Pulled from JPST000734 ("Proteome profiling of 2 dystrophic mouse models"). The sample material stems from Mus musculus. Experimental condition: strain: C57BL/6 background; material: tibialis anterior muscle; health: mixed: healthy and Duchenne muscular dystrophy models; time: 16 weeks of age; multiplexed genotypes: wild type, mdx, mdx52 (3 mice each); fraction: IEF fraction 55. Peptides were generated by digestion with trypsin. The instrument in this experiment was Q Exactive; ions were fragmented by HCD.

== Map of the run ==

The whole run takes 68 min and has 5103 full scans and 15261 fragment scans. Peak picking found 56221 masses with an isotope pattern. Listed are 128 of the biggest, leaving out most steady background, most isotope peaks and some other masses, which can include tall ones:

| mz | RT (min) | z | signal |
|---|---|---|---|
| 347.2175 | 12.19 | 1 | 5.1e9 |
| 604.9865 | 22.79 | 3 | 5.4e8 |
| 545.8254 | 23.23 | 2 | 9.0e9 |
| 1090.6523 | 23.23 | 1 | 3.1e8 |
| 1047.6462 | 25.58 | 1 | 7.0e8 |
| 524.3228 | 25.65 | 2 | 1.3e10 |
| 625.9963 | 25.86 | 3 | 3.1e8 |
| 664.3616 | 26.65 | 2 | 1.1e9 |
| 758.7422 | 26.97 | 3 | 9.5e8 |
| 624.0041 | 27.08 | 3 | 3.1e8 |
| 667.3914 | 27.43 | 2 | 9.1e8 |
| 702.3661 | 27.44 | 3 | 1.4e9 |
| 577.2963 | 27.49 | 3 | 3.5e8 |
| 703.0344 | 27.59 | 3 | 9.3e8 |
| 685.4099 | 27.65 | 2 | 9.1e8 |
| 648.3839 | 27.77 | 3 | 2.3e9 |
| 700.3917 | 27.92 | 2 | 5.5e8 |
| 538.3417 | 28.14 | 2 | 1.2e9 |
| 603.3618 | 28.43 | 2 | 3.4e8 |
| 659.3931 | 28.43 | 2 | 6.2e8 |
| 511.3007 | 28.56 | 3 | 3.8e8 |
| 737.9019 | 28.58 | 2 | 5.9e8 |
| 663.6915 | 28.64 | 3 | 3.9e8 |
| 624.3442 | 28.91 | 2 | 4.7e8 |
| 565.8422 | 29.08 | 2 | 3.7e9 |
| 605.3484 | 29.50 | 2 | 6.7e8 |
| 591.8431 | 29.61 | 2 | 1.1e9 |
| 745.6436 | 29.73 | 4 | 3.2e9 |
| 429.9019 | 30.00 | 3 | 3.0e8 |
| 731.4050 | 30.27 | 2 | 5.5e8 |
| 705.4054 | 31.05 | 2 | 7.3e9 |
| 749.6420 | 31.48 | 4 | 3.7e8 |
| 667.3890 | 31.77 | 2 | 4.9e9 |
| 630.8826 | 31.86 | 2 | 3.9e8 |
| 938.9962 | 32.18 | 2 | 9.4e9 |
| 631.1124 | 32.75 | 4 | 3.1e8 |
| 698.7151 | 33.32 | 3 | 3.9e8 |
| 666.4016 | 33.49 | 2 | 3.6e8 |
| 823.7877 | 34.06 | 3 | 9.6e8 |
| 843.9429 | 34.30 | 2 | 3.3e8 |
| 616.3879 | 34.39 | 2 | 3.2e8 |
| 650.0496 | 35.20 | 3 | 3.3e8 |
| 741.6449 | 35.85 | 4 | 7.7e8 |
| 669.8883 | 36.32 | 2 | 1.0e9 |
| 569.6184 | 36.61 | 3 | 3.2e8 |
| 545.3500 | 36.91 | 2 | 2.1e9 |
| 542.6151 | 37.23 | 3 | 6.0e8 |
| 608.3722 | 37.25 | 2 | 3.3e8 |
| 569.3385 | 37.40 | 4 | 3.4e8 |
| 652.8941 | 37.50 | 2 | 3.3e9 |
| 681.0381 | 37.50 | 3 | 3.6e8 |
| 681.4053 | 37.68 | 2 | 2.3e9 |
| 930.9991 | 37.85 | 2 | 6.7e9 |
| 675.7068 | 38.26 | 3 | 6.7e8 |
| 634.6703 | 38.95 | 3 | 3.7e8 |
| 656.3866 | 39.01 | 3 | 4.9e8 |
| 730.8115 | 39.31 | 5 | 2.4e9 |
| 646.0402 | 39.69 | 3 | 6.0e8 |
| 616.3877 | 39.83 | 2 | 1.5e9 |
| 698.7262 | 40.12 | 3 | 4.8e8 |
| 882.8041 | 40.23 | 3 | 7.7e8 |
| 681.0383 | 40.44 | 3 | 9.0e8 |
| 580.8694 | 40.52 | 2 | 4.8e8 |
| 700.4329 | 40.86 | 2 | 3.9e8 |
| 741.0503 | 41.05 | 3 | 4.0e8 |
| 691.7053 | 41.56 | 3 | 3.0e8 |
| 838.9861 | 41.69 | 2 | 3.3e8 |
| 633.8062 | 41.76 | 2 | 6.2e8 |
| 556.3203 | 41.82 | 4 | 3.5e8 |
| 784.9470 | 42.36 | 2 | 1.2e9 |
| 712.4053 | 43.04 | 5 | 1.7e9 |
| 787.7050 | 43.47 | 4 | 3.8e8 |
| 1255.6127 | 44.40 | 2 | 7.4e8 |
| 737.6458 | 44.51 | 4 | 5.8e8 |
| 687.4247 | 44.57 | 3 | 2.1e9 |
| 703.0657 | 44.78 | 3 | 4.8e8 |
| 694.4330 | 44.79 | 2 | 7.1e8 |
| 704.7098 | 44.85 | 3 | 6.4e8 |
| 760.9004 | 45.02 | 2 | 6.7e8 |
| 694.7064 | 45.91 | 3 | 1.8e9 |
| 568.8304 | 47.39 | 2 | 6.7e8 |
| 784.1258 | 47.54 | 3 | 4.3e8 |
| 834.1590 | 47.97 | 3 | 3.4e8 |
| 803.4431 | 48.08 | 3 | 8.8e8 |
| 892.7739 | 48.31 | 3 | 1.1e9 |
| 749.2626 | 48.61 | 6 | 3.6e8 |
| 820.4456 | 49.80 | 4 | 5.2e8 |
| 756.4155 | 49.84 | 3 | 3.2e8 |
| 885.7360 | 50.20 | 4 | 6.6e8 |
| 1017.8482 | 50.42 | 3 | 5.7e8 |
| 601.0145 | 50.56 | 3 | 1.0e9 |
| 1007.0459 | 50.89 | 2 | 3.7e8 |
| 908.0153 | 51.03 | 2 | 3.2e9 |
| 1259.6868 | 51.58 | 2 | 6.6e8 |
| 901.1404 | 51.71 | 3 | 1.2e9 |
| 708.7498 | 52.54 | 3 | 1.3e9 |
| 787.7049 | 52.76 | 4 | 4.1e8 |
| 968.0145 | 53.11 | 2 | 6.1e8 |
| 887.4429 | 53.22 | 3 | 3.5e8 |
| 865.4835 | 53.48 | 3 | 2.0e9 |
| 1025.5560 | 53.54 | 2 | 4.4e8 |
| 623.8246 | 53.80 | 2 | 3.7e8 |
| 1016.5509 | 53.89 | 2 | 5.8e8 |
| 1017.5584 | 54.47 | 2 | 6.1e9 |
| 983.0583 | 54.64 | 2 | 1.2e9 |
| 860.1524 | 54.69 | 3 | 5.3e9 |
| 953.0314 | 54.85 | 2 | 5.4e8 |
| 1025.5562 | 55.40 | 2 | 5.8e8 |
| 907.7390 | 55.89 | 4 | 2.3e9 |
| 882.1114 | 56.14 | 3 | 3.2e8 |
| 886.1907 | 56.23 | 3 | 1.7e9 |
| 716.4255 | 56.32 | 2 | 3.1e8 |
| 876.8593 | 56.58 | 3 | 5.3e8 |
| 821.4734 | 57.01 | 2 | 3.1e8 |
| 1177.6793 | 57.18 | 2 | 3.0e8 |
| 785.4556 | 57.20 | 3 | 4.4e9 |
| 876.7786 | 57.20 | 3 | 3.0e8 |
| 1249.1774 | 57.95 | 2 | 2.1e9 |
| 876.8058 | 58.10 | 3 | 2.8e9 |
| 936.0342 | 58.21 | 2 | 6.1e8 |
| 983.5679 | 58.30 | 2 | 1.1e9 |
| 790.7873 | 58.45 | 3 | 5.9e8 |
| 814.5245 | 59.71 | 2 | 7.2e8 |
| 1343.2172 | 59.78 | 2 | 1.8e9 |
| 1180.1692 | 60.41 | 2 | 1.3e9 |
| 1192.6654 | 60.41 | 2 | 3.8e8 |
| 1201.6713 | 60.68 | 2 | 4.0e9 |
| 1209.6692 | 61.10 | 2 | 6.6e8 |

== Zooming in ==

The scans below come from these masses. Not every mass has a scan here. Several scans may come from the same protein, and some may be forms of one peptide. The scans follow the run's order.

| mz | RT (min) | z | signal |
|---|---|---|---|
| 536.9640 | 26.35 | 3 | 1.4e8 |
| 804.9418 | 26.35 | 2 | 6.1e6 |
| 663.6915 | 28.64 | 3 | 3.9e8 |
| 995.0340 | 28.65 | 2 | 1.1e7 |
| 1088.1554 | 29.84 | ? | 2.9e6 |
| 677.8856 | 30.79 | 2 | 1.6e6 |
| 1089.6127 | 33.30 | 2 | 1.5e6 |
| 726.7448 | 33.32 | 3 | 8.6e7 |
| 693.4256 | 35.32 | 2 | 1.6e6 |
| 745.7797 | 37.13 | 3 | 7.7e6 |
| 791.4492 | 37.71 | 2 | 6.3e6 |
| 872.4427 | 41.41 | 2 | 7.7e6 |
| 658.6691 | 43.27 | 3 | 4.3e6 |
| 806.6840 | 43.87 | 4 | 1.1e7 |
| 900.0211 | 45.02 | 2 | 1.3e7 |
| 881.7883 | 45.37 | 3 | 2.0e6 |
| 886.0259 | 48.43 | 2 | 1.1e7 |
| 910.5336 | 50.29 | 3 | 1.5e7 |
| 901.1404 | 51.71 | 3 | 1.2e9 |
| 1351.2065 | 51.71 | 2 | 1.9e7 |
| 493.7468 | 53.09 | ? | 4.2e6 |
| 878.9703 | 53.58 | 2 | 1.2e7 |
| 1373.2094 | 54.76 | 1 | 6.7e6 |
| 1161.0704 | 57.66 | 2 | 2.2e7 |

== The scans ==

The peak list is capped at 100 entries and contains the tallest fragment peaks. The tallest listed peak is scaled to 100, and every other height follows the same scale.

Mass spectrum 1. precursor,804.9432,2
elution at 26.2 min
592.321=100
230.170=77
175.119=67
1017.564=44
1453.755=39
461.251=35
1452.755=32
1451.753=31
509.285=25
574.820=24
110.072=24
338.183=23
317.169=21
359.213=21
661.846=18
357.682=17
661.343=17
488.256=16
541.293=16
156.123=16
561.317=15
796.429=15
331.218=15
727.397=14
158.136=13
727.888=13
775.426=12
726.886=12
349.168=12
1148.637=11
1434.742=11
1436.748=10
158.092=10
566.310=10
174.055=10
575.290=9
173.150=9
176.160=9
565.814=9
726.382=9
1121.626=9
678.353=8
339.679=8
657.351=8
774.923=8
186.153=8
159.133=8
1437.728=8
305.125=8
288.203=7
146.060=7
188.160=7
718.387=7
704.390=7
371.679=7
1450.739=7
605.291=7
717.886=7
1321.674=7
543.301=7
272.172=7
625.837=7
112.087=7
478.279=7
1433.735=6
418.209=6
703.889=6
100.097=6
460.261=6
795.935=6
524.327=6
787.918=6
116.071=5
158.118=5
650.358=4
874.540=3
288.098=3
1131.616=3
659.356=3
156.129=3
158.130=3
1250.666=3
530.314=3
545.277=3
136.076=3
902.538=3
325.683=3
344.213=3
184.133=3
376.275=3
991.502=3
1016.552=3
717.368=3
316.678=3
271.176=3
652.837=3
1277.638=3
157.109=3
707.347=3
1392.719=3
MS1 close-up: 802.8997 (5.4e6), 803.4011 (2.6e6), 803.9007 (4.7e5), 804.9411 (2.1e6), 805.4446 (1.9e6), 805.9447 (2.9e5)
Fragment matches:
mz,ion
175.119,y(1)
288.203,y(2)
478.279,y(3)
592.321,y(4)
707.347,y(5)
1121.626,y(7)
561.317,y(7)++
1250.666,y(8)
625.837,y(8)++
359.213,b(1)
488.256,b(2)
545.277,b(3)
902.538,b(4)
1017.564,b(5)
509.285,b(5)++
566.310,b(6)++
1321.674,b(7)
661.343,b(7)++
717.886,b(8)++
157.109,y(1)-H2O
158.092,y(1)-NH3
271.176,y(2)-NH3
461.251,y(3)-NH3
575.290,y(4)-NH3
331.218,a(1)
460.261,a(2)
874.540,a(4)
795.935,precursor-H2O++
796.429,precursor-NH3++
305.125,NW(kyn) internal
418.209,NW(kyn)I internal
530.314,GK(tmt)D internal
659.356,EGK(tmt)D internal
112.087,Imm-R-NH3
230.170,intact tag
661.846,b(7)++ M+1
718.387,b(8)++ M+1
Peptide call: (tmt)-EEGK(tmt)DNW(kyn)IR
Assignment confidence: good
Source protein: Titin (Ttn, A2ASS6)

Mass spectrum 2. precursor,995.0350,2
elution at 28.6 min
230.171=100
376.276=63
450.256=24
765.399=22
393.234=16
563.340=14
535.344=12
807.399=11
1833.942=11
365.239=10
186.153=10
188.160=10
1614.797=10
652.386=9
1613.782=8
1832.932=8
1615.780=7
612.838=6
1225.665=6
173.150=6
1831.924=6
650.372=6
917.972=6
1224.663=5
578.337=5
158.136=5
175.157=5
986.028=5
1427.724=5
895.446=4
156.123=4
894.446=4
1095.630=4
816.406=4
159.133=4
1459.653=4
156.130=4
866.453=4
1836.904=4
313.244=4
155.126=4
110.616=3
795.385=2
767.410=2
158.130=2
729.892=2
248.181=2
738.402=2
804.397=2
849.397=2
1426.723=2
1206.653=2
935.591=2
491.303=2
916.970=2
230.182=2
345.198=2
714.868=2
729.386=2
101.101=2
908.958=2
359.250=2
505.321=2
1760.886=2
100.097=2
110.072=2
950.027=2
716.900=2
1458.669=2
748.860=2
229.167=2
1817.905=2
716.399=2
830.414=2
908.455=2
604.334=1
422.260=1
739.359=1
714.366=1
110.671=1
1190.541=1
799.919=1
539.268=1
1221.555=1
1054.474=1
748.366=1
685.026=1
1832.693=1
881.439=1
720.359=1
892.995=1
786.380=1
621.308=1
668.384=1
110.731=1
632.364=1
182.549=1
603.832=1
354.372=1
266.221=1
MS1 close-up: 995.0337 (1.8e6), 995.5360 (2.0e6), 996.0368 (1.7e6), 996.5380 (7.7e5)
Fragment matches:
mz,ion
376.276,y(1)
491.303,y(2)
578.337,y(3)
935.591,y(4)
1095.630,y(5)
1224.663,y(6)
612.838,y(6)++
1426.723,y(8)
393.234,b(1)
450.256,b(2)
563.340,b(3)
650.372,b(4)
765.399,b(5)
894.446,b(6)
1054.474,b(7)
1613.782,b(10)
807.399,b(10)++
359.250,y(1)-NH3
1206.653,y(6)-H2O
603.832,y(6)-H2O++
632.364,b(4)-H2O
365.239,a(1)
422.260,a(2)
535.344,a(3)
986.028,precursor-H2O++
720.359,C(cam)K(tmt)SD internal
230.171,intact tag
604.334,y(6)-H2O++ M+1
895.446,b(6) M+1
1225.665,y(6) M+1
1614.797,b(10) M+1
Peptide call: (tmt)-YGISDEC(cam)K(tmt)SDK(tmt)
Assignment confidence: firm
Source protein: Titin (Ttn, A2ASS6)

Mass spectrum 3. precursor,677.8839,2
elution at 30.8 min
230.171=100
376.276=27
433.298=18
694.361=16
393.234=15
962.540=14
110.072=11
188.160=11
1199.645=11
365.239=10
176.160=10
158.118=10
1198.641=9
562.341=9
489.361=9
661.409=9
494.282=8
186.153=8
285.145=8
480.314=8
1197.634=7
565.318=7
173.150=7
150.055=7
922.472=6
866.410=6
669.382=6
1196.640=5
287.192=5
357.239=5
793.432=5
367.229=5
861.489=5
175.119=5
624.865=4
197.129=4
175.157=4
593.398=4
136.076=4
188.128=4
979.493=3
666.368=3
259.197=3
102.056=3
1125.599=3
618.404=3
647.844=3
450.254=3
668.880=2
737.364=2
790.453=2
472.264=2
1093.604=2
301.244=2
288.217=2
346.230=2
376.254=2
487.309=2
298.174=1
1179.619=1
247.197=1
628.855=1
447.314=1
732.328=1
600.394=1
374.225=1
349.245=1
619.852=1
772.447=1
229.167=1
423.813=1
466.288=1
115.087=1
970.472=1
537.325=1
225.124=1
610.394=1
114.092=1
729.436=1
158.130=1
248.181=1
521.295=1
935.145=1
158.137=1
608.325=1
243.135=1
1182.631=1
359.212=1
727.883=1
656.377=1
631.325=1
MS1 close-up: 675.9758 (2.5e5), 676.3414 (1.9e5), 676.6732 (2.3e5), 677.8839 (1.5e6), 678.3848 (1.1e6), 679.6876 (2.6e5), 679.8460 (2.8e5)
Fragment matches:
mz,ion
376.276,y(1)
433.298,y(2)
562.341,y(3)
661.409,y(4)
790.453,y(5)
861.489,y(6)
962.540,y(7)
393.234,b(1)
494.282,b(2)
565.318,b(3)
694.361,b(4)
793.432,b(5)
922.472,b(6)
979.493,b(7)
772.447,y(5)-H2O
365.239,a(1)
466.288,a(2)
537.325,a(3)
666.368,a(4)
668.880,precursor-H2O++
102.056,Imm-E
136.076,Imm-Y
230.171,intact tag
Peptide call: (tmt)-YTAEVEGK(tmt)
Assignment confidence: firm
Source protein: Titin (Ttn, A2ASS6)

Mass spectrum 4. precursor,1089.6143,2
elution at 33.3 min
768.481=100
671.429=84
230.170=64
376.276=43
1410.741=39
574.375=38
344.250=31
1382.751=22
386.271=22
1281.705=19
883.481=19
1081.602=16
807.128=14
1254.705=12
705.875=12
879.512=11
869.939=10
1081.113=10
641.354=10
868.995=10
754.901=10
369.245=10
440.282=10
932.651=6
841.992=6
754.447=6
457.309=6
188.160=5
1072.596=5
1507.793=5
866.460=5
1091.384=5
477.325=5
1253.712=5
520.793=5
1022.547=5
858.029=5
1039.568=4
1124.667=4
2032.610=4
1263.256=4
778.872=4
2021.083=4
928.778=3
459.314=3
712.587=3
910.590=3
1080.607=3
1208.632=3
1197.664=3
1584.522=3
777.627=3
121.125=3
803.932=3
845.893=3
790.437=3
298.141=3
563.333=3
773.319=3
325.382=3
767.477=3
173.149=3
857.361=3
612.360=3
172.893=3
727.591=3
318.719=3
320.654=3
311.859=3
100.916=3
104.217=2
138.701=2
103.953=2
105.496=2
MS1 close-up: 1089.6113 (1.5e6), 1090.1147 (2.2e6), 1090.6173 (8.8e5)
Fragment matches:
mz,ion
376.276,y(1)
477.325,y(2)
574.375,y(3)
671.429,y(4)
768.481,y(5)
386.271,b(1)
457.309,b(2)
754.447,b(5)
883.481,b(6)
1039.568,b(8)
1281.705,b(10)
641.354,b(10)++
1410.741,b(11)
705.875,b(11)++
1507.793,b(12)
459.314,y(2)-H2O
879.512,y(6)-H2O
803.932,y(13)-H2O++
440.282,b(2)-NH3
866.460,b(6)-NH3
1022.547,b(8)-NH3
1253.712,a(10)
1382.751,a(11)
1080.607,precursor-H2O++
298.141,PAE internal
230.170,intact tag
Peptide call: (tmt)-RAPAEEVGIEEPPPTK(tmt)
Assignment confidence: firm
Source protein: Titin (Ttn, A2ASS6)

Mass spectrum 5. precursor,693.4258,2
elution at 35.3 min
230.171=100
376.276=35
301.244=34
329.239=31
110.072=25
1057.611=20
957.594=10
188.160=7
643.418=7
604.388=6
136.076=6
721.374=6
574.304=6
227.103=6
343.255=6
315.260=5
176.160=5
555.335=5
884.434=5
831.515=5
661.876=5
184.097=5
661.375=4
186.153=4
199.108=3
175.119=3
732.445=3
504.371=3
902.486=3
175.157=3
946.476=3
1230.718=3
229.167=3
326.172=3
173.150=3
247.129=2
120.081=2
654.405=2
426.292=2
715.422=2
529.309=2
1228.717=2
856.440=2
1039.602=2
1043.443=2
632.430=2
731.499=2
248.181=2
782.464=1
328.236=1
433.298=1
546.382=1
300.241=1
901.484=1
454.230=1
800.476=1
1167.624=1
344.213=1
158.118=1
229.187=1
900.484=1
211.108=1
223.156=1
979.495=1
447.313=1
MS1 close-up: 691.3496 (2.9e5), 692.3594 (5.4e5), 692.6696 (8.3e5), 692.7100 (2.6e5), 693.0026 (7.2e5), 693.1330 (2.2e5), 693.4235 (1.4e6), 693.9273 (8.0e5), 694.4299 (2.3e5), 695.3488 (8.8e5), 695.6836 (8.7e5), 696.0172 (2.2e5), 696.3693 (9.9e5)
Fragment matches:
mz,ion
376.276,y(1)
604.388,y(2)
732.445,y(3)
831.515,y(4)
1057.611,y(6)
529.309,y(6)++
329.239,b(1)
426.292,b(2)
555.335,b(3)
654.405,b(4)
782.464,b(5)
715.422,y(3)-NH3
1039.602,y(6)-H2O
301.244,a(1)
326.172,PEV internal
454.230,PEVQ internal
230.171,intact tag
Peptide call: (tmt)-VPEVQK(succ)K(tmt)
Assignment confidence: good
Source protein: Titin (Ttn, A2ASS6)

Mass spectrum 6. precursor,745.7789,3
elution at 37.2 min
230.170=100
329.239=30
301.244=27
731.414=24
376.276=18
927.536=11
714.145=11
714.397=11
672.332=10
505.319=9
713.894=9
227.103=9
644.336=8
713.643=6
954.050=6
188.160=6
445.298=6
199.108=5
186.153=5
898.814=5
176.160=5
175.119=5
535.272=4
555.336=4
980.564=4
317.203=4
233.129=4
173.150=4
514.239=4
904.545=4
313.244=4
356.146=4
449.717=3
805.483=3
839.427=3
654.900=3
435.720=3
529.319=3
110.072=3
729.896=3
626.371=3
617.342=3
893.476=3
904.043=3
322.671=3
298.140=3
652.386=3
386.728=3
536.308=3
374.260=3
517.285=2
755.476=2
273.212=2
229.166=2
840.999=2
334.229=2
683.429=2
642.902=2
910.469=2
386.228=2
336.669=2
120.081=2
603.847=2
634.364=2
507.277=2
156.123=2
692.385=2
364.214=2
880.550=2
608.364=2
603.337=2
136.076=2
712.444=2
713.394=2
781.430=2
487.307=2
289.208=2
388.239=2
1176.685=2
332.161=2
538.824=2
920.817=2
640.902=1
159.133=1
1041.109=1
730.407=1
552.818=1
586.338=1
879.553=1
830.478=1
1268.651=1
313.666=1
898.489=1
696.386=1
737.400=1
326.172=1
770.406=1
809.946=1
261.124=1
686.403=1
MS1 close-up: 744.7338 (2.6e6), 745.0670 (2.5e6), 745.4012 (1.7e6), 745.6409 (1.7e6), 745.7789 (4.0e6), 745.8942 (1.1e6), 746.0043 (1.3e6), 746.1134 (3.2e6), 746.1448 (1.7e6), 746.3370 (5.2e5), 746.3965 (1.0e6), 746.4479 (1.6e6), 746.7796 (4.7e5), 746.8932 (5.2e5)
Fragment matches:
mz,ion
376.276,y(1)
505.319,y(2)
634.364,y(3)
731.414,y(4)
830.478,y(5)
927.536,y(6)
642.902,y(7)++
805.483,y(9)++
840.999,y(10)++
954.050,y(12)++
329.239,b(1)
555.336,b(3)
626.371,b(4)
654.900,b(7)++
487.307,y(2)-H2O
608.364,b(4)-H2O
301.244,a(1)
298.140,PEA internal
326.172,VPE internal
356.146,PEE internal
683.429,PK(succ)K(tmt) internal
879.553,PK(succ)K(tmt)PV internal
980.564,PEAPK(succ)K(tmt) internal
230.170,intact tag
Peptide call: (tmt)-VPEAPK(succ)K(tmt)PVPEEK(tmt)
Assignment confidence: good
Source protein: Titin (Ttn, A2ASS6)

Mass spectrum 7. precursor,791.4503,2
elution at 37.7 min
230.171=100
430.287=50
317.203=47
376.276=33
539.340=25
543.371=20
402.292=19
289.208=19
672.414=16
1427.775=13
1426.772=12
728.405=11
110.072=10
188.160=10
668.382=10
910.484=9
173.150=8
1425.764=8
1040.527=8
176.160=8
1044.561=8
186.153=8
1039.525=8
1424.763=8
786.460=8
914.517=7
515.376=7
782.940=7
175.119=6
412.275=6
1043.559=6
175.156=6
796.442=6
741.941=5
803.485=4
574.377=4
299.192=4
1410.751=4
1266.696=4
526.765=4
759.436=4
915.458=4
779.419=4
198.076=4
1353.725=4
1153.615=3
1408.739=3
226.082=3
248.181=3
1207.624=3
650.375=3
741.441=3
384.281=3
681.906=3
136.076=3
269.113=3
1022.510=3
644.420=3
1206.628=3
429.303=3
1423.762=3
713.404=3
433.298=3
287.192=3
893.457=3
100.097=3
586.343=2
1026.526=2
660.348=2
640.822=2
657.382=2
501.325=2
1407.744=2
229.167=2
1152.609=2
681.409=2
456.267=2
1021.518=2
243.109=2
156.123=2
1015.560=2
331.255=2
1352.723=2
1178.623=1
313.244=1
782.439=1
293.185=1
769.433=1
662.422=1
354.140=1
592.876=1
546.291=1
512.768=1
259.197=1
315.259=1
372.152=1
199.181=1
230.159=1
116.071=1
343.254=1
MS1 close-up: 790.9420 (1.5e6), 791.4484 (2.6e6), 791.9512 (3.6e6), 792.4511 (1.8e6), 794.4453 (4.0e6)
Fragment matches:
mz,ion
376.276,y(1)
539.340,y(2)
668.382,y(3)
796.442,y(4)
910.484,y(5)
1039.525,y(6)
1152.609,y(7)
317.203,b(1)
430.287,b(2)
543.371,b(3)
672.414,b(4)
786.460,b(5)
914.517,b(6)
1043.559,b(7)
1206.628,b(8)
650.375,y(3)-H2O
779.419,y(4)-NH3
893.457,y(5)-NH3
1021.518,y(6)-H2O
1022.510,y(6)-NH3
412.275,b(2)-H2O
769.433,b(5)-NH3
1026.526,b(7)-NH3
289.208,a(1)
402.292,a(2)
515.376,a(3)
644.420,a(4)
1015.560,a(7)
1178.623,a(8)
782.439,precursor-H2O++
782.940,precursor-NH3++
243.109,NQ internal
354.140,ENQ-H2O internal
372.152,ENQ internal
136.076,Imm-Y
230.171,intact tag
1040.527,y(6) M+1
1207.624,b(8) M+1
Peptide call: (tmt)-SLIENQEYK(tmt)
Assignment confidence: firm
Source protein: Titin (Ttn, A2ASS6)

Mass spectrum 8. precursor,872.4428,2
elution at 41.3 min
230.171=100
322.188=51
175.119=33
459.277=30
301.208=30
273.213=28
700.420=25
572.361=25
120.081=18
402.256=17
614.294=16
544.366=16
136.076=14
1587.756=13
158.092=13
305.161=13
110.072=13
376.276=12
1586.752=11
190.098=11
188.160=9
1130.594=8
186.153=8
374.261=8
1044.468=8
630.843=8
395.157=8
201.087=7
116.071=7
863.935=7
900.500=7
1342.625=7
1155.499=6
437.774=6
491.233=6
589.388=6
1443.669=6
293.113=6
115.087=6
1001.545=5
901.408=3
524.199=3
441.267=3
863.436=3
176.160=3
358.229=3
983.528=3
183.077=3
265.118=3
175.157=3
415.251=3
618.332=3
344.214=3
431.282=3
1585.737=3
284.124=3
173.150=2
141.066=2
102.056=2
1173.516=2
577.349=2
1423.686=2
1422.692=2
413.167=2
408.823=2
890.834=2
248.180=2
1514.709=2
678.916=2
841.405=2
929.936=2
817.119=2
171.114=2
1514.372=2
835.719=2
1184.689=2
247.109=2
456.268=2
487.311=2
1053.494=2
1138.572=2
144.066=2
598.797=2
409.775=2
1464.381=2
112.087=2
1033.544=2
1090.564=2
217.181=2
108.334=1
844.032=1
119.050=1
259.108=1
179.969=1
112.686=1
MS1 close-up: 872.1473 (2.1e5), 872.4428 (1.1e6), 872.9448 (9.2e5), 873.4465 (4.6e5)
Fragment matches:
mz,ion
175.119,y(1)
322.188,y(2)
614.294,y(4)
901.408,y(7)
1044.468,y(8)
1342.625,y(11)
1443.669,y(12)
301.208,b(1)
402.256,b(2)
459.277,b(3)
572.361,b(4)
700.420,b(5)
900.500,b(7)
1001.545,b(8)
1130.594,b(9)
1422.692,b(11)
158.092,y(1)-NH3
305.161,y(2)-NH3
1155.499,y(9)-NH3
441.267,b(3)-H2O
273.213,a(1)
374.261,a(2)
431.282,a(3)
544.366,a(4)
863.436,precursor-H2O++
863.935,precursor-NH3++
171.114,GL internal
183.077,E(me)G-H2O internal
201.087,E(me)G internal
265.118,EY-CO internal
293.113,EY internal
102.056,Imm-E
112.087,Imm-R-NH3
120.081,Imm-F
136.076,Imm-Y
230.171,intact tag
1423.686,b(11) M+1
Peptide call: (tmt)-ATGLQE(me)GTEYEFR
Assignment confidence: good
Source protein: Titin (Ttn, A2ASS6)

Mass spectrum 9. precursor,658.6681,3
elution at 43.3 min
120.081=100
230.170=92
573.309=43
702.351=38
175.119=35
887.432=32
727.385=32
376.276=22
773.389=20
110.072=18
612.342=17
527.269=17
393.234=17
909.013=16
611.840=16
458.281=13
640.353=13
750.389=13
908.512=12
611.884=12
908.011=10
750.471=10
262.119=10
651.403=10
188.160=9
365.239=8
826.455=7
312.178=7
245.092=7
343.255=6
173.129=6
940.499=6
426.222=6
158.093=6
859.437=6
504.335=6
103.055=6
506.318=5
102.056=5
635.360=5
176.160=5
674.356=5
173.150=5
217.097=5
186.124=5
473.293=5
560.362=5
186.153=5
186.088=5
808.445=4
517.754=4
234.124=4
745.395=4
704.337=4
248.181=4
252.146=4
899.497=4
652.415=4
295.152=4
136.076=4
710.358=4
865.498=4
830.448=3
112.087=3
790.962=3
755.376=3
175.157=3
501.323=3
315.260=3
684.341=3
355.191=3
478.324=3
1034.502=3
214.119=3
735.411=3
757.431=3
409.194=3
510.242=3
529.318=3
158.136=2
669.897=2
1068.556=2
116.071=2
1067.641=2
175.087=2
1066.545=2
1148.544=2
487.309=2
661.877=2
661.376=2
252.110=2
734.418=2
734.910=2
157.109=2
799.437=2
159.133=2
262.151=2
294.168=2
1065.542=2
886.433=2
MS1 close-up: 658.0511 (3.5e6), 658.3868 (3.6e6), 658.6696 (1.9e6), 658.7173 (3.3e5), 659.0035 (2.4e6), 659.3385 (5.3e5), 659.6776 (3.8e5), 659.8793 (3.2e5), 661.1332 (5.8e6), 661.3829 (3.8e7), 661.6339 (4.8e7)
Fragment matches:
mz,ion
175.119,y(1)
312.178,y(2)
426.222,y(3)
527.269,y(4)
640.353,y(5)
727.385,y(6)
826.455,y(7)
940.499,y(8)
343.255,b(1)
458.281,b(2)
573.309,b(3)
702.351,b(4)
773.389,b(5)
887.432,b(6)
1034.502,b(7)
1148.544,b(8)
157.109,y(1)-H2O
158.093,y(1)-NH3
294.168,y(2)-H2O
295.152,y(2)-NH3
409.194,y(3)-NH3
510.242,y(4)-NH3
710.358,y(6)-NH3
355.191,y(6)-H2O++
808.445,y(7)-H2O
684.341,b(4)-H2O
755.376,b(5)-H2O
315.260,a(1)
674.356,a(4)
745.395,a(5)
859.437,a(6)
186.088,AN internal
186.124,NV-CO internal
214.119,NV internal
234.124,NF-CO internal
252.110,NH internal
262.119,NF internal
110.072,Imm-H
112.087,Imm-R-NH3
120.081,Imm-F
230.170,intact tag
Peptide call: (tmt)-LDDQ(deam)ANFNVSLTNHR
Assignment confidence: firm
Source protein: Titin (Ttn, A2ASS6)

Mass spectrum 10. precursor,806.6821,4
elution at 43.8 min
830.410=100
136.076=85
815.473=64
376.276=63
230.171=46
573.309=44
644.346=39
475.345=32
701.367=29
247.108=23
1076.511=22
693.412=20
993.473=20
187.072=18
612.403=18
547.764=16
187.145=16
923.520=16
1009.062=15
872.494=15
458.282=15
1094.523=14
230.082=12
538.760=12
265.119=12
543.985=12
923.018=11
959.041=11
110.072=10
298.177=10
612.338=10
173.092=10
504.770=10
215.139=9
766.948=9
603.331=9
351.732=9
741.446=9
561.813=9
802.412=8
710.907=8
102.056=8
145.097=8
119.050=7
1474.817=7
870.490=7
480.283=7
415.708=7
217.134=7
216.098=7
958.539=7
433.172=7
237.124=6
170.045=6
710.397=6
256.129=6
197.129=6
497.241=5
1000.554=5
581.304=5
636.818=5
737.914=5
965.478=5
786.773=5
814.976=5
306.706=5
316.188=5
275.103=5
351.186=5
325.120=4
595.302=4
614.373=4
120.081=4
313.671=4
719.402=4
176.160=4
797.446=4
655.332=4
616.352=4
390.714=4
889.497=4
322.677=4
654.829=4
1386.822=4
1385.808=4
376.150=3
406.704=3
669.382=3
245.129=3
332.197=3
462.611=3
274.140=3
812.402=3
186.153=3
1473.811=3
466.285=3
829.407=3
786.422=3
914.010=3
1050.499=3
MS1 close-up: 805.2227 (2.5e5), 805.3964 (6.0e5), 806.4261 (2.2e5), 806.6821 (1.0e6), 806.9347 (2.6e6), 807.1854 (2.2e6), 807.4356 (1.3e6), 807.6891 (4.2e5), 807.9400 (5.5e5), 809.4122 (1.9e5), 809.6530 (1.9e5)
Fragment matches:
mz,ion
376.276,y(1)
475.345,y(2)
612.403,y(3)
306.706,y(3)++
741.446,y(4)
870.490,y(5)
614.373,y(6)++
1385.808,y(8)
693.412,y(8)++
462.611,y(8)+++
766.948,y(9)++
815.473,y(10)++
543.985,y(10)+++
872.494,y(11)++
923.018,y(12)++
958.539,y(13)++
1009.062,y(14)++
458.282,b(1)
573.309,b(2)
644.346,b(3)
322.677,b(3)++
701.367,b(4)
351.186,b(4)++
830.410,b(5)
415.708,b(5)++
993.473,b(6)
497.241,b(6)++
1094.523,b(7)
547.764,b(7)++
654.829,b(9)++
914.010,y(12)-H2O++
1000.554,y(14)-NH3++
313.671,b(3)-H2O++
812.402,b(5)-H2O
406.704,b(5)-H2O++
1076.511,b(7)-H2O
538.760,b(7)-H2O++
595.302,b(8)-H2O++
616.352,a(3)
802.412,a(5)
965.478,a(6)
145.097,TA-CO internal
173.092,TA internal
187.072,DA internal
187.145,TI-CO internal
197.129,TI-H2O internal
215.139,TI internal
216.098,TN internal
217.134,PF-CO internal
237.124,YT-CO internal
245.129,PF internal
247.108,YT-H2O internal
256.129,TAT-H2O internal
265.119,YT internal
274.140,TAT internal
298.177,TIT-H2O internal
316.188,TIT internal
889.497,PFGTK(tmt)E internal
102.056,Imm-E
110.072,Imm-H
120.081,Imm-F
136.076,Imm-Y
230.171,intact tag
655.332,b(9)++ M+1
923.520,y(12)++ M+1
959.041,y(13)++ M+1
1386.822,y(8) M+1
Peptide call: (tmt)-K(succ)DAGEYTITATNPFGTK(tmt)EEHVK(tmt)
Assignment confidence: good
Source protein: Titin (Ttn, A2ASS6)

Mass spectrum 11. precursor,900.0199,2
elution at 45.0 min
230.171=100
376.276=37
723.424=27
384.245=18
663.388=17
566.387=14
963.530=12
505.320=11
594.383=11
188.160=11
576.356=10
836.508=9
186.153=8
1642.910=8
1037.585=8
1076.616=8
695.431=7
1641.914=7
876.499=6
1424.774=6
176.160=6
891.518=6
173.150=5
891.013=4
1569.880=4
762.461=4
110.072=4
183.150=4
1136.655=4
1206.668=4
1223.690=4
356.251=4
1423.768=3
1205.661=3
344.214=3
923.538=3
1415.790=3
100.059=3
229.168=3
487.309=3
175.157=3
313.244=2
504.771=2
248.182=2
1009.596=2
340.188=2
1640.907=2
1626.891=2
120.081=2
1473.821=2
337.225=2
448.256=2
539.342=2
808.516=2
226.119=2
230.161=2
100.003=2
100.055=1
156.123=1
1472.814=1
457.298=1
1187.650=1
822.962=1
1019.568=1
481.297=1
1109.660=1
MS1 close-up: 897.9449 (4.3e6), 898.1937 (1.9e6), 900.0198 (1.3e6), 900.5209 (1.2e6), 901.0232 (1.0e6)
Fragment matches:
mz,ion
376.276,y(1)
505.320,y(2)
576.356,y(3)
663.388,y(4)
762.461,y(5)
876.499,y(6)
963.530,y(7)
1076.616,y(8)
1205.661,y(9)
1415.790,y(11)
1472.814,y(12)
384.245,b(2)
481.297,b(3)
594.383,b(4)
723.424,b(5)
836.508,b(6)
923.538,b(7)
1037.585,b(8)
1136.655,b(9)
1223.690,b(10)
1423.768,b(12)
487.309,y(2)-H2O
1187.650,y(9)-H2O
1019.568,b(8)-H2O
1206.668,b(10)-NH3
356.251,a(2)
566.387,a(4)
695.431,a(5)
808.516,a(6)
1009.596,a(8)
891.013,precursor-H2O++
340.188,PIE internal
230.171,intact tag
891.518,precursor-H2O++ M+1
1473.821,y(12) M+1
Peptide call: (tmt)-PGPIEISNVSAEK(tmt)
Assignment confidence: firm
Source protein: Titin (Ttn, A2ASS6)

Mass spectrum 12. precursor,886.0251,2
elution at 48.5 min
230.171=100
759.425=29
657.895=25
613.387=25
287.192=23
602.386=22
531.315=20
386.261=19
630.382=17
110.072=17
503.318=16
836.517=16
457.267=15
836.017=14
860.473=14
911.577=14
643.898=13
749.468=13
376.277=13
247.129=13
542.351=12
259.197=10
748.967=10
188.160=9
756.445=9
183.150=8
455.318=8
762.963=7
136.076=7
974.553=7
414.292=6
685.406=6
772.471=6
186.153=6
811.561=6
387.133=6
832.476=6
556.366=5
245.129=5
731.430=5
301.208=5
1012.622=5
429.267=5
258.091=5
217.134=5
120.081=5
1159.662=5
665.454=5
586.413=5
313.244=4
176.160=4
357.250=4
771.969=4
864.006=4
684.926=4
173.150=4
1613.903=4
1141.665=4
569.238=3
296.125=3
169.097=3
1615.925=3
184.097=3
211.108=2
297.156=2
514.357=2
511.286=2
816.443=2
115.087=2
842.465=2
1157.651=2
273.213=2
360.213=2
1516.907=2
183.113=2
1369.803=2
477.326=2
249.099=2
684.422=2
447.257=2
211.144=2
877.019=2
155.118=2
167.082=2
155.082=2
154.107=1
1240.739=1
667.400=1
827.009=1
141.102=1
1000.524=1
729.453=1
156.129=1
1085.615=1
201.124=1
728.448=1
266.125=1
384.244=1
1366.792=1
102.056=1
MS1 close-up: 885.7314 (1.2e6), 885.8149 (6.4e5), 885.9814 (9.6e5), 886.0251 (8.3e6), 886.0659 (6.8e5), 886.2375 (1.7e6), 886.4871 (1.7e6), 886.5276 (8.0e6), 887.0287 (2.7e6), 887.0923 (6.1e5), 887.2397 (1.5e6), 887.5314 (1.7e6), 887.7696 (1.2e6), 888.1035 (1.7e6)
Fragment matches:
mz,ion
376.277,y(1)
586.413,y(3)
911.577,y(5)
1012.622,y(6)
1141.665,y(7)
1240.739,y(8)
287.192,b(1)
384.244,b(2)
531.315,b(3)
630.382,b(4)
759.425,b(5)
860.473,b(6)
1369.803,y(9)-H2O
685.406,y(9)-H2O++
842.465,b(6)-H2O
259.197,a(1)
503.318,a(3)
602.386,a(4)
731.430,a(5)
832.476,a(6)
877.019,precursor-H2O++
102.056,Imm-E
120.081,Imm-F
230.171,intact tag
Peptide call: (tmt)-GPFVETPK(succ)PIK(tmt)
Assignment confidence: good
Source protein: Titin (Ttn, A2ASS6)

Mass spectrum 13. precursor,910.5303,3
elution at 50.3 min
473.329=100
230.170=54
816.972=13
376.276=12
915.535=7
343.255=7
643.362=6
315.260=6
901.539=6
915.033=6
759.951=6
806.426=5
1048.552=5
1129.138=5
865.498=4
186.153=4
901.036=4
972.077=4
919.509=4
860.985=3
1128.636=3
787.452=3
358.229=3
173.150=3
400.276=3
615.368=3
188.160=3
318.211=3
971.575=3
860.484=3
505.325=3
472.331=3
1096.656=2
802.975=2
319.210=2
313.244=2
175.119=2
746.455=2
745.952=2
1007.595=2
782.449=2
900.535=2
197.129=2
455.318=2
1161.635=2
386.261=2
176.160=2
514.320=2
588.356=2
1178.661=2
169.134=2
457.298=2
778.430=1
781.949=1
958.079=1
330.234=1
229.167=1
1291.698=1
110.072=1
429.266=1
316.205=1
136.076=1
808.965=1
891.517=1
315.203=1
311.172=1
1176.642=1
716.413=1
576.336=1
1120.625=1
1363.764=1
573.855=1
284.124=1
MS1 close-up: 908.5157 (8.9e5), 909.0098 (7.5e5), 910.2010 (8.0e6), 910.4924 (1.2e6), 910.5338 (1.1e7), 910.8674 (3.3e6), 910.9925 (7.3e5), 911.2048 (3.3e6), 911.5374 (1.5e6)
Fragment matches:
mz,ion
376.276,y(1)
473.329,y(2)
588.356,y(3)
716.413,y(4)
787.452,y(5)
900.535,y(6)
1096.656,y(8)
343.255,b(1)
400.276,b(2)
457.298,b(3)
514.320,b(4)
643.362,b(5)
806.426,b(6)
919.509,b(7)
1048.552,b(8)
1161.635,b(9)
759.951,b(10)++
816.972,b(11)++
865.498,b(12)++
915.033,b(13)++
971.575,b(14)++
1128.636,b(17)++
455.318,y(2)-H2O
315.260,a(1)
615.368,a(5)
778.430,a(6)
891.517,a(7)
169.134,PV-CO internal
197.129,PV internal
311.172,NPV internal
136.076,Imm-Y
230.170,intact tag
901.539,y(6) M+1
915.535,b(13)++ M+1
972.077,b(14)++ M+1
1129.138,b(17)++ M+1
Peptide call: (tmt)-IGGGEYIELK(tmt)NPVIAQDPK(tmt) picked at isotope +1
Assignment confidence: good
Source protein: Titin (Ttn, A2ASS6)

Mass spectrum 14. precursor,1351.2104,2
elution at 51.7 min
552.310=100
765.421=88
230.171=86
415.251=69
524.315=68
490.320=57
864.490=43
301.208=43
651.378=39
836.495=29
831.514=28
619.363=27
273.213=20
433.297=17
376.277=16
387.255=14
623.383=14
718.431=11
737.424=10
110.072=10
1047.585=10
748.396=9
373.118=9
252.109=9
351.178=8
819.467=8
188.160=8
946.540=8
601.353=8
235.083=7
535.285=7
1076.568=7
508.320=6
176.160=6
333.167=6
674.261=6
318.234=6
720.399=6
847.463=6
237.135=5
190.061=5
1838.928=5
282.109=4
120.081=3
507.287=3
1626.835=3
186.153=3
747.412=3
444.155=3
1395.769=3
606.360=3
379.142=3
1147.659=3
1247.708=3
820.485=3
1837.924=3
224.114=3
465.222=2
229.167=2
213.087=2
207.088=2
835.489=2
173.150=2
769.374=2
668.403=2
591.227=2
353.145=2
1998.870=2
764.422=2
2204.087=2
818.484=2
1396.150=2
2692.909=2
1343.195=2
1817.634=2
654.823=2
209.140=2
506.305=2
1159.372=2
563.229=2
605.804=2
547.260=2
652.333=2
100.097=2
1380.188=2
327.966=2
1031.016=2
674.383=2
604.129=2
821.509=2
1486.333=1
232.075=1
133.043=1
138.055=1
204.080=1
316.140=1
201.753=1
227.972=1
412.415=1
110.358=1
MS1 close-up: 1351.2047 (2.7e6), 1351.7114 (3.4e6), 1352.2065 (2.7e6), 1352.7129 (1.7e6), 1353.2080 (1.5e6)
Fragment matches:
mz,ion
376.277,y(1)
433.297,y(2)
490.320,y(3)
619.363,y(4)
718.431,y(5)
831.514,y(6)
946.540,y(7)
1047.585,y(8)
1247.708,y(10)
1837.924,y(15)
301.208,b(1)
415.251,b(2)
552.310,b(3)
651.378,b(4)
765.421,b(5)
864.490,b(6)
1076.568,b(8)
601.353,y(4)-H2O
535.285,b(3)-NH3
747.412,b(5)-H2O
748.396,b(5)-NH3
847.463,b(6)-NH3
769.374,b(12)-H2O++
273.213,a(1)
387.255,a(2)
524.315,a(3)
623.383,a(4)
737.424,a(5)
836.495,a(6)
204.080,C(cam)A-CO internal
209.140,HV-CO internal
213.087,PD internal
224.114,NH-CO internal
232.075,C(cam)A internal
237.135,HV internal
252.109,NH internal
351.178,NHV internal
373.118,PDC(cam) internal
379.142,C(cam)AF internal
444.155,PDC(cam)A internal
465.222,NHVN internal
591.227,PDC(cam)AF internal
110.072,Imm-H
120.081,Imm-F
133.043,Imm-C(cam)
230.171,intact tag
1838.928,y(15) M+1
Peptide call: (tmt)-ANHVNVPDC(cam)AFTVTDLVEGGK(tmt)
Assignment confidence: firm
Source protein: Titin (Ttn, A2ASS6)

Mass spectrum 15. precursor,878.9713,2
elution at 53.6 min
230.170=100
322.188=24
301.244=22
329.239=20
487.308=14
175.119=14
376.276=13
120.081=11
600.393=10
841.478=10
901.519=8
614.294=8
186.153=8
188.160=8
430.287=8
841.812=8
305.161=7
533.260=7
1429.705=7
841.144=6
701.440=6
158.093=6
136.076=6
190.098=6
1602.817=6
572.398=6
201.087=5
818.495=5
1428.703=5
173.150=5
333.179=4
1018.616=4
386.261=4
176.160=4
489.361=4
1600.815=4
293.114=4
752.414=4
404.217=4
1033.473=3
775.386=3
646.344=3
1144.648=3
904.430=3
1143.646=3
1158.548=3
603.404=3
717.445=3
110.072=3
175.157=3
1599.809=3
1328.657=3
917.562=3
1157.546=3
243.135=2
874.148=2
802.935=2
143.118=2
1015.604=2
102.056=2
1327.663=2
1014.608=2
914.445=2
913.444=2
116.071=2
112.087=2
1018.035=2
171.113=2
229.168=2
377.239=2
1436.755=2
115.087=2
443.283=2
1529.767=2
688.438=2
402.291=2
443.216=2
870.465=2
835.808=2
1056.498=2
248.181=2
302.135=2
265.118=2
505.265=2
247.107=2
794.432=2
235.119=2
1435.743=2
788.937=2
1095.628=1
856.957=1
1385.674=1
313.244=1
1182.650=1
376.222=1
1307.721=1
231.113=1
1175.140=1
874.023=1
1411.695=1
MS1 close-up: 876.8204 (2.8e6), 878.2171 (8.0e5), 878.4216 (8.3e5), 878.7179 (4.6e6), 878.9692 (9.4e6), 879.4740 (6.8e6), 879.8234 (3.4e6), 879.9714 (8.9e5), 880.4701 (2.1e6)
Fragment matches:
mz,ion
175.119,y(1)
322.188,y(2)
614.294,y(4)
913.444,y(7)
1056.498,y(8)
1157.546,y(9)
1327.663,y(11)
1428.703,y(12)
329.239,b(1)
430.287,b(2)
487.308,b(3)
600.393,b(4)
701.440,b(5)
901.519,b(7)
1014.608,b(8)
1143.646,b(9)
1435.743,b(11)
158.093,y(1)-NH3
305.161,y(2)-NH3
301.244,a(1)
402.291,a(2)
572.398,a(4)
870.465,precursor-NH3++
302.135,TE(me)G internal
443.216,E(me)GLE internal
102.056,Imm-E
112.087,Imm-R-NH3
120.081,Imm-F
136.076,Imm-Y
230.170,intact tag
914.445,y(7) M+1
1015.604,b(8) M+1
1144.648,b(9) M+1
1158.548,y(9) M+1
1328.657,y(11) M+1
1429.705,y(12) M+1
1436.755,b(11) M+1
Peptide call: (tmt)-VTGLTE(me)GLEYEFR
Assignment confidence: good
Source protein: Titin (Ttn, A2ASS6)

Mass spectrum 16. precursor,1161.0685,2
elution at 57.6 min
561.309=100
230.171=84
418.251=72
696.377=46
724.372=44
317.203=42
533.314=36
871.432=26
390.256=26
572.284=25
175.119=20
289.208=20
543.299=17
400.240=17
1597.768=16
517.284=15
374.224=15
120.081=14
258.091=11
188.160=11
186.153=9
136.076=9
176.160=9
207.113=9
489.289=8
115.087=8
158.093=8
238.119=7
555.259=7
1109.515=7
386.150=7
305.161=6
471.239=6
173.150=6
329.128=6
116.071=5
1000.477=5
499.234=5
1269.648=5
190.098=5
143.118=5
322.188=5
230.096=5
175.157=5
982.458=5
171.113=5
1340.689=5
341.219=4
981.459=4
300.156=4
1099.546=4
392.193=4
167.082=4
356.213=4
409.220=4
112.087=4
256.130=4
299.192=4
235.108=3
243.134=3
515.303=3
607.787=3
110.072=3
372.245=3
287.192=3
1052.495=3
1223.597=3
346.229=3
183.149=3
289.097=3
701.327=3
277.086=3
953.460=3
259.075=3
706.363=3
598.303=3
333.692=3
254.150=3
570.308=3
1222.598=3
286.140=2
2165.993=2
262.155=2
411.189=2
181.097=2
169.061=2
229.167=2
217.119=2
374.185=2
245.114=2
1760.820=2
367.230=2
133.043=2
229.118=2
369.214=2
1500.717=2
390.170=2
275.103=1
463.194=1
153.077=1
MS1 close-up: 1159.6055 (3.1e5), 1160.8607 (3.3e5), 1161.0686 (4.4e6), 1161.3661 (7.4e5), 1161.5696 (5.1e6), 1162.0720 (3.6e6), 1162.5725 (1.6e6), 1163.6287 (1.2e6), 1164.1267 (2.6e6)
Fragment matches:
mz,ion
175.119,y(1)
322.188,y(2)
409.220,y(3)
572.284,y(4)
701.327,y(5)
871.432,y(7)
1000.477,y(8)
1099.546,y(9)
1269.648,y(11)
1340.689,y(12)
1500.717,y(13)
1597.768,y(14)
1760.820,y(15)
317.203,b(1)
418.251,b(2)
561.309,b(3)
724.372,b(4)
981.459,b(6)
1052.495,b(7)
1109.515,b(8)
1222.598,b(9)
158.093,y(1)-NH3
305.161,y(2)-NH3
392.193,y(3)-NH3
555.259,y(4)-NH3
982.458,y(8)-H2O
598.303,y(10)-NH3++
400.240,b(2)-H2O
543.299,b(3)-H2O
706.363,b(4)-H2O
289.208,a(1)
390.256,a(2)
533.314,a(3)
696.377,a(4)
953.460,a(6)
143.118,GL-CO internal
171.113,GL internal
207.113,SF-CO internal
217.119,TE(me)-CO internal
229.118,VE internal
230.096,PC(cam)-CO internal
235.108,SF internal
243.134,LE internal
245.114,TE(me) internal
258.091,PC(cam) internal
286.140,VEG internal
289.097,C(cam)AG internal
300.156,EGL internal
329.128,PC(cam)A internal
341.219,AGLV internal
386.150,PC(cam)AG internal
499.234,PC(cam)AGL internal
112.087,Imm-R-NH3
120.081,Imm-F
133.043,Imm-C(cam)
136.076,Imm-Y
230.171,intact tag
1223.597,b(9) M+1
Peptide call: (tmt)-STE(me)YPC(cam)AGLVEGLEYSFR
Assignment confidence: good
Source protein: Titin (Ttn, A2ASS6)

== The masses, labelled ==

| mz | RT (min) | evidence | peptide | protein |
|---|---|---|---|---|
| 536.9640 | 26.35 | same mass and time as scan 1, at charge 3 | (tmt)-EEGK(tmt)DNW(kyn)IR | Ttn |
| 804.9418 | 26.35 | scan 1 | (tmt)-EEGK(tmt)DNW(kyn)IR | Ttn |
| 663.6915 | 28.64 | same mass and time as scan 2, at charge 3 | (tmt)-YGISDEC(cam)K(tmt)SDK(tmt) | Ttn |
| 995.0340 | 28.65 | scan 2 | (tmt)-YGISDEC(cam)K(tmt)SDK(tmt) | Ttn |
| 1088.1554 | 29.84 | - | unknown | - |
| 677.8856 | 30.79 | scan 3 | (tmt)-YTAEVEGK(tmt) | Ttn |
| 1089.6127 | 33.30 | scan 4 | (tmt)-RAPAEEVGIEEPPPTK(tmt) | Ttn |
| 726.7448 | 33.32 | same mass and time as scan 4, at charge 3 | (tmt)-RAPAEEVGIEEPPPTK(tmt) | Ttn |
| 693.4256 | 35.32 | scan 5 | (tmt)-VPEVQK(succ)K(tmt) | Ttn |
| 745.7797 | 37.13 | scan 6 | (tmt)-VPEAPK(succ)K(tmt)PVPEEK(tmt) | Ttn |
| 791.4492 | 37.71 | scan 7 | (tmt)-SLIENQEYK(tmt) | Ttn |
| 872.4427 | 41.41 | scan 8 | (tmt)-ATGLQE(me)GTEYEFR | Ttn |
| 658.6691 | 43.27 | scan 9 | (tmt)-LDDQ(deam)ANFNVSLTNHR | Ttn |
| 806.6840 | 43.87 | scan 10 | (tmt)-K(succ)DAGEYTITATNPFGTK(tmt)EEHVK(tmt) | Ttn |
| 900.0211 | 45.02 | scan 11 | (tmt)-PGPIEISNVSAEK(tmt) | Ttn |
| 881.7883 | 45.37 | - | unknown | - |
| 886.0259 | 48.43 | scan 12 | (tmt)-GPFVETPK(succ)PIK(tmt) | Ttn |
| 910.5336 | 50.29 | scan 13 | (tmt)-IGGGEYIELK(tmt)NPVIAQDPK(tmt) picked at isotope +1 | Ttn |
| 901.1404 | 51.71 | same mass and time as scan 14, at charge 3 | (tmt)-ANHVNVPDC(cam)AFTVTDLVEGGK(tmt) | Ttn |
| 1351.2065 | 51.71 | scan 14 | (tmt)-ANHVNVPDC(cam)AFTVTDLVEGGK(tmt) | Ttn |
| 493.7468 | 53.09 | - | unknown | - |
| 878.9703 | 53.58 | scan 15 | (tmt)-VTGLTE(me)GLEYEFR | Ttn |
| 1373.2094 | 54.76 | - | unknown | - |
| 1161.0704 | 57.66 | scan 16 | (tmt)-STE(me)YPC(cam)AGLVEGLEYSFR | Ttn |

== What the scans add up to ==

- Scans 1, 2, 3, 4, 5, 6, 7, 8, 9, 10, 11, 12, 13, 14, 15 and 16: 16 peptides of Titin (Ttn, A2ASS6). These scans cover residues 10147-10153, 10202-10214, 10493-10508, 13343-13350, 14492-14506, 15121-15129, 16348-16366, 17368-17378, 19181-19191, 20937-20954, 21338-21350, 22026-22038, 22112-22132, 22234-22255, 22265-22277 and 23609-23617 of its 35213 residues.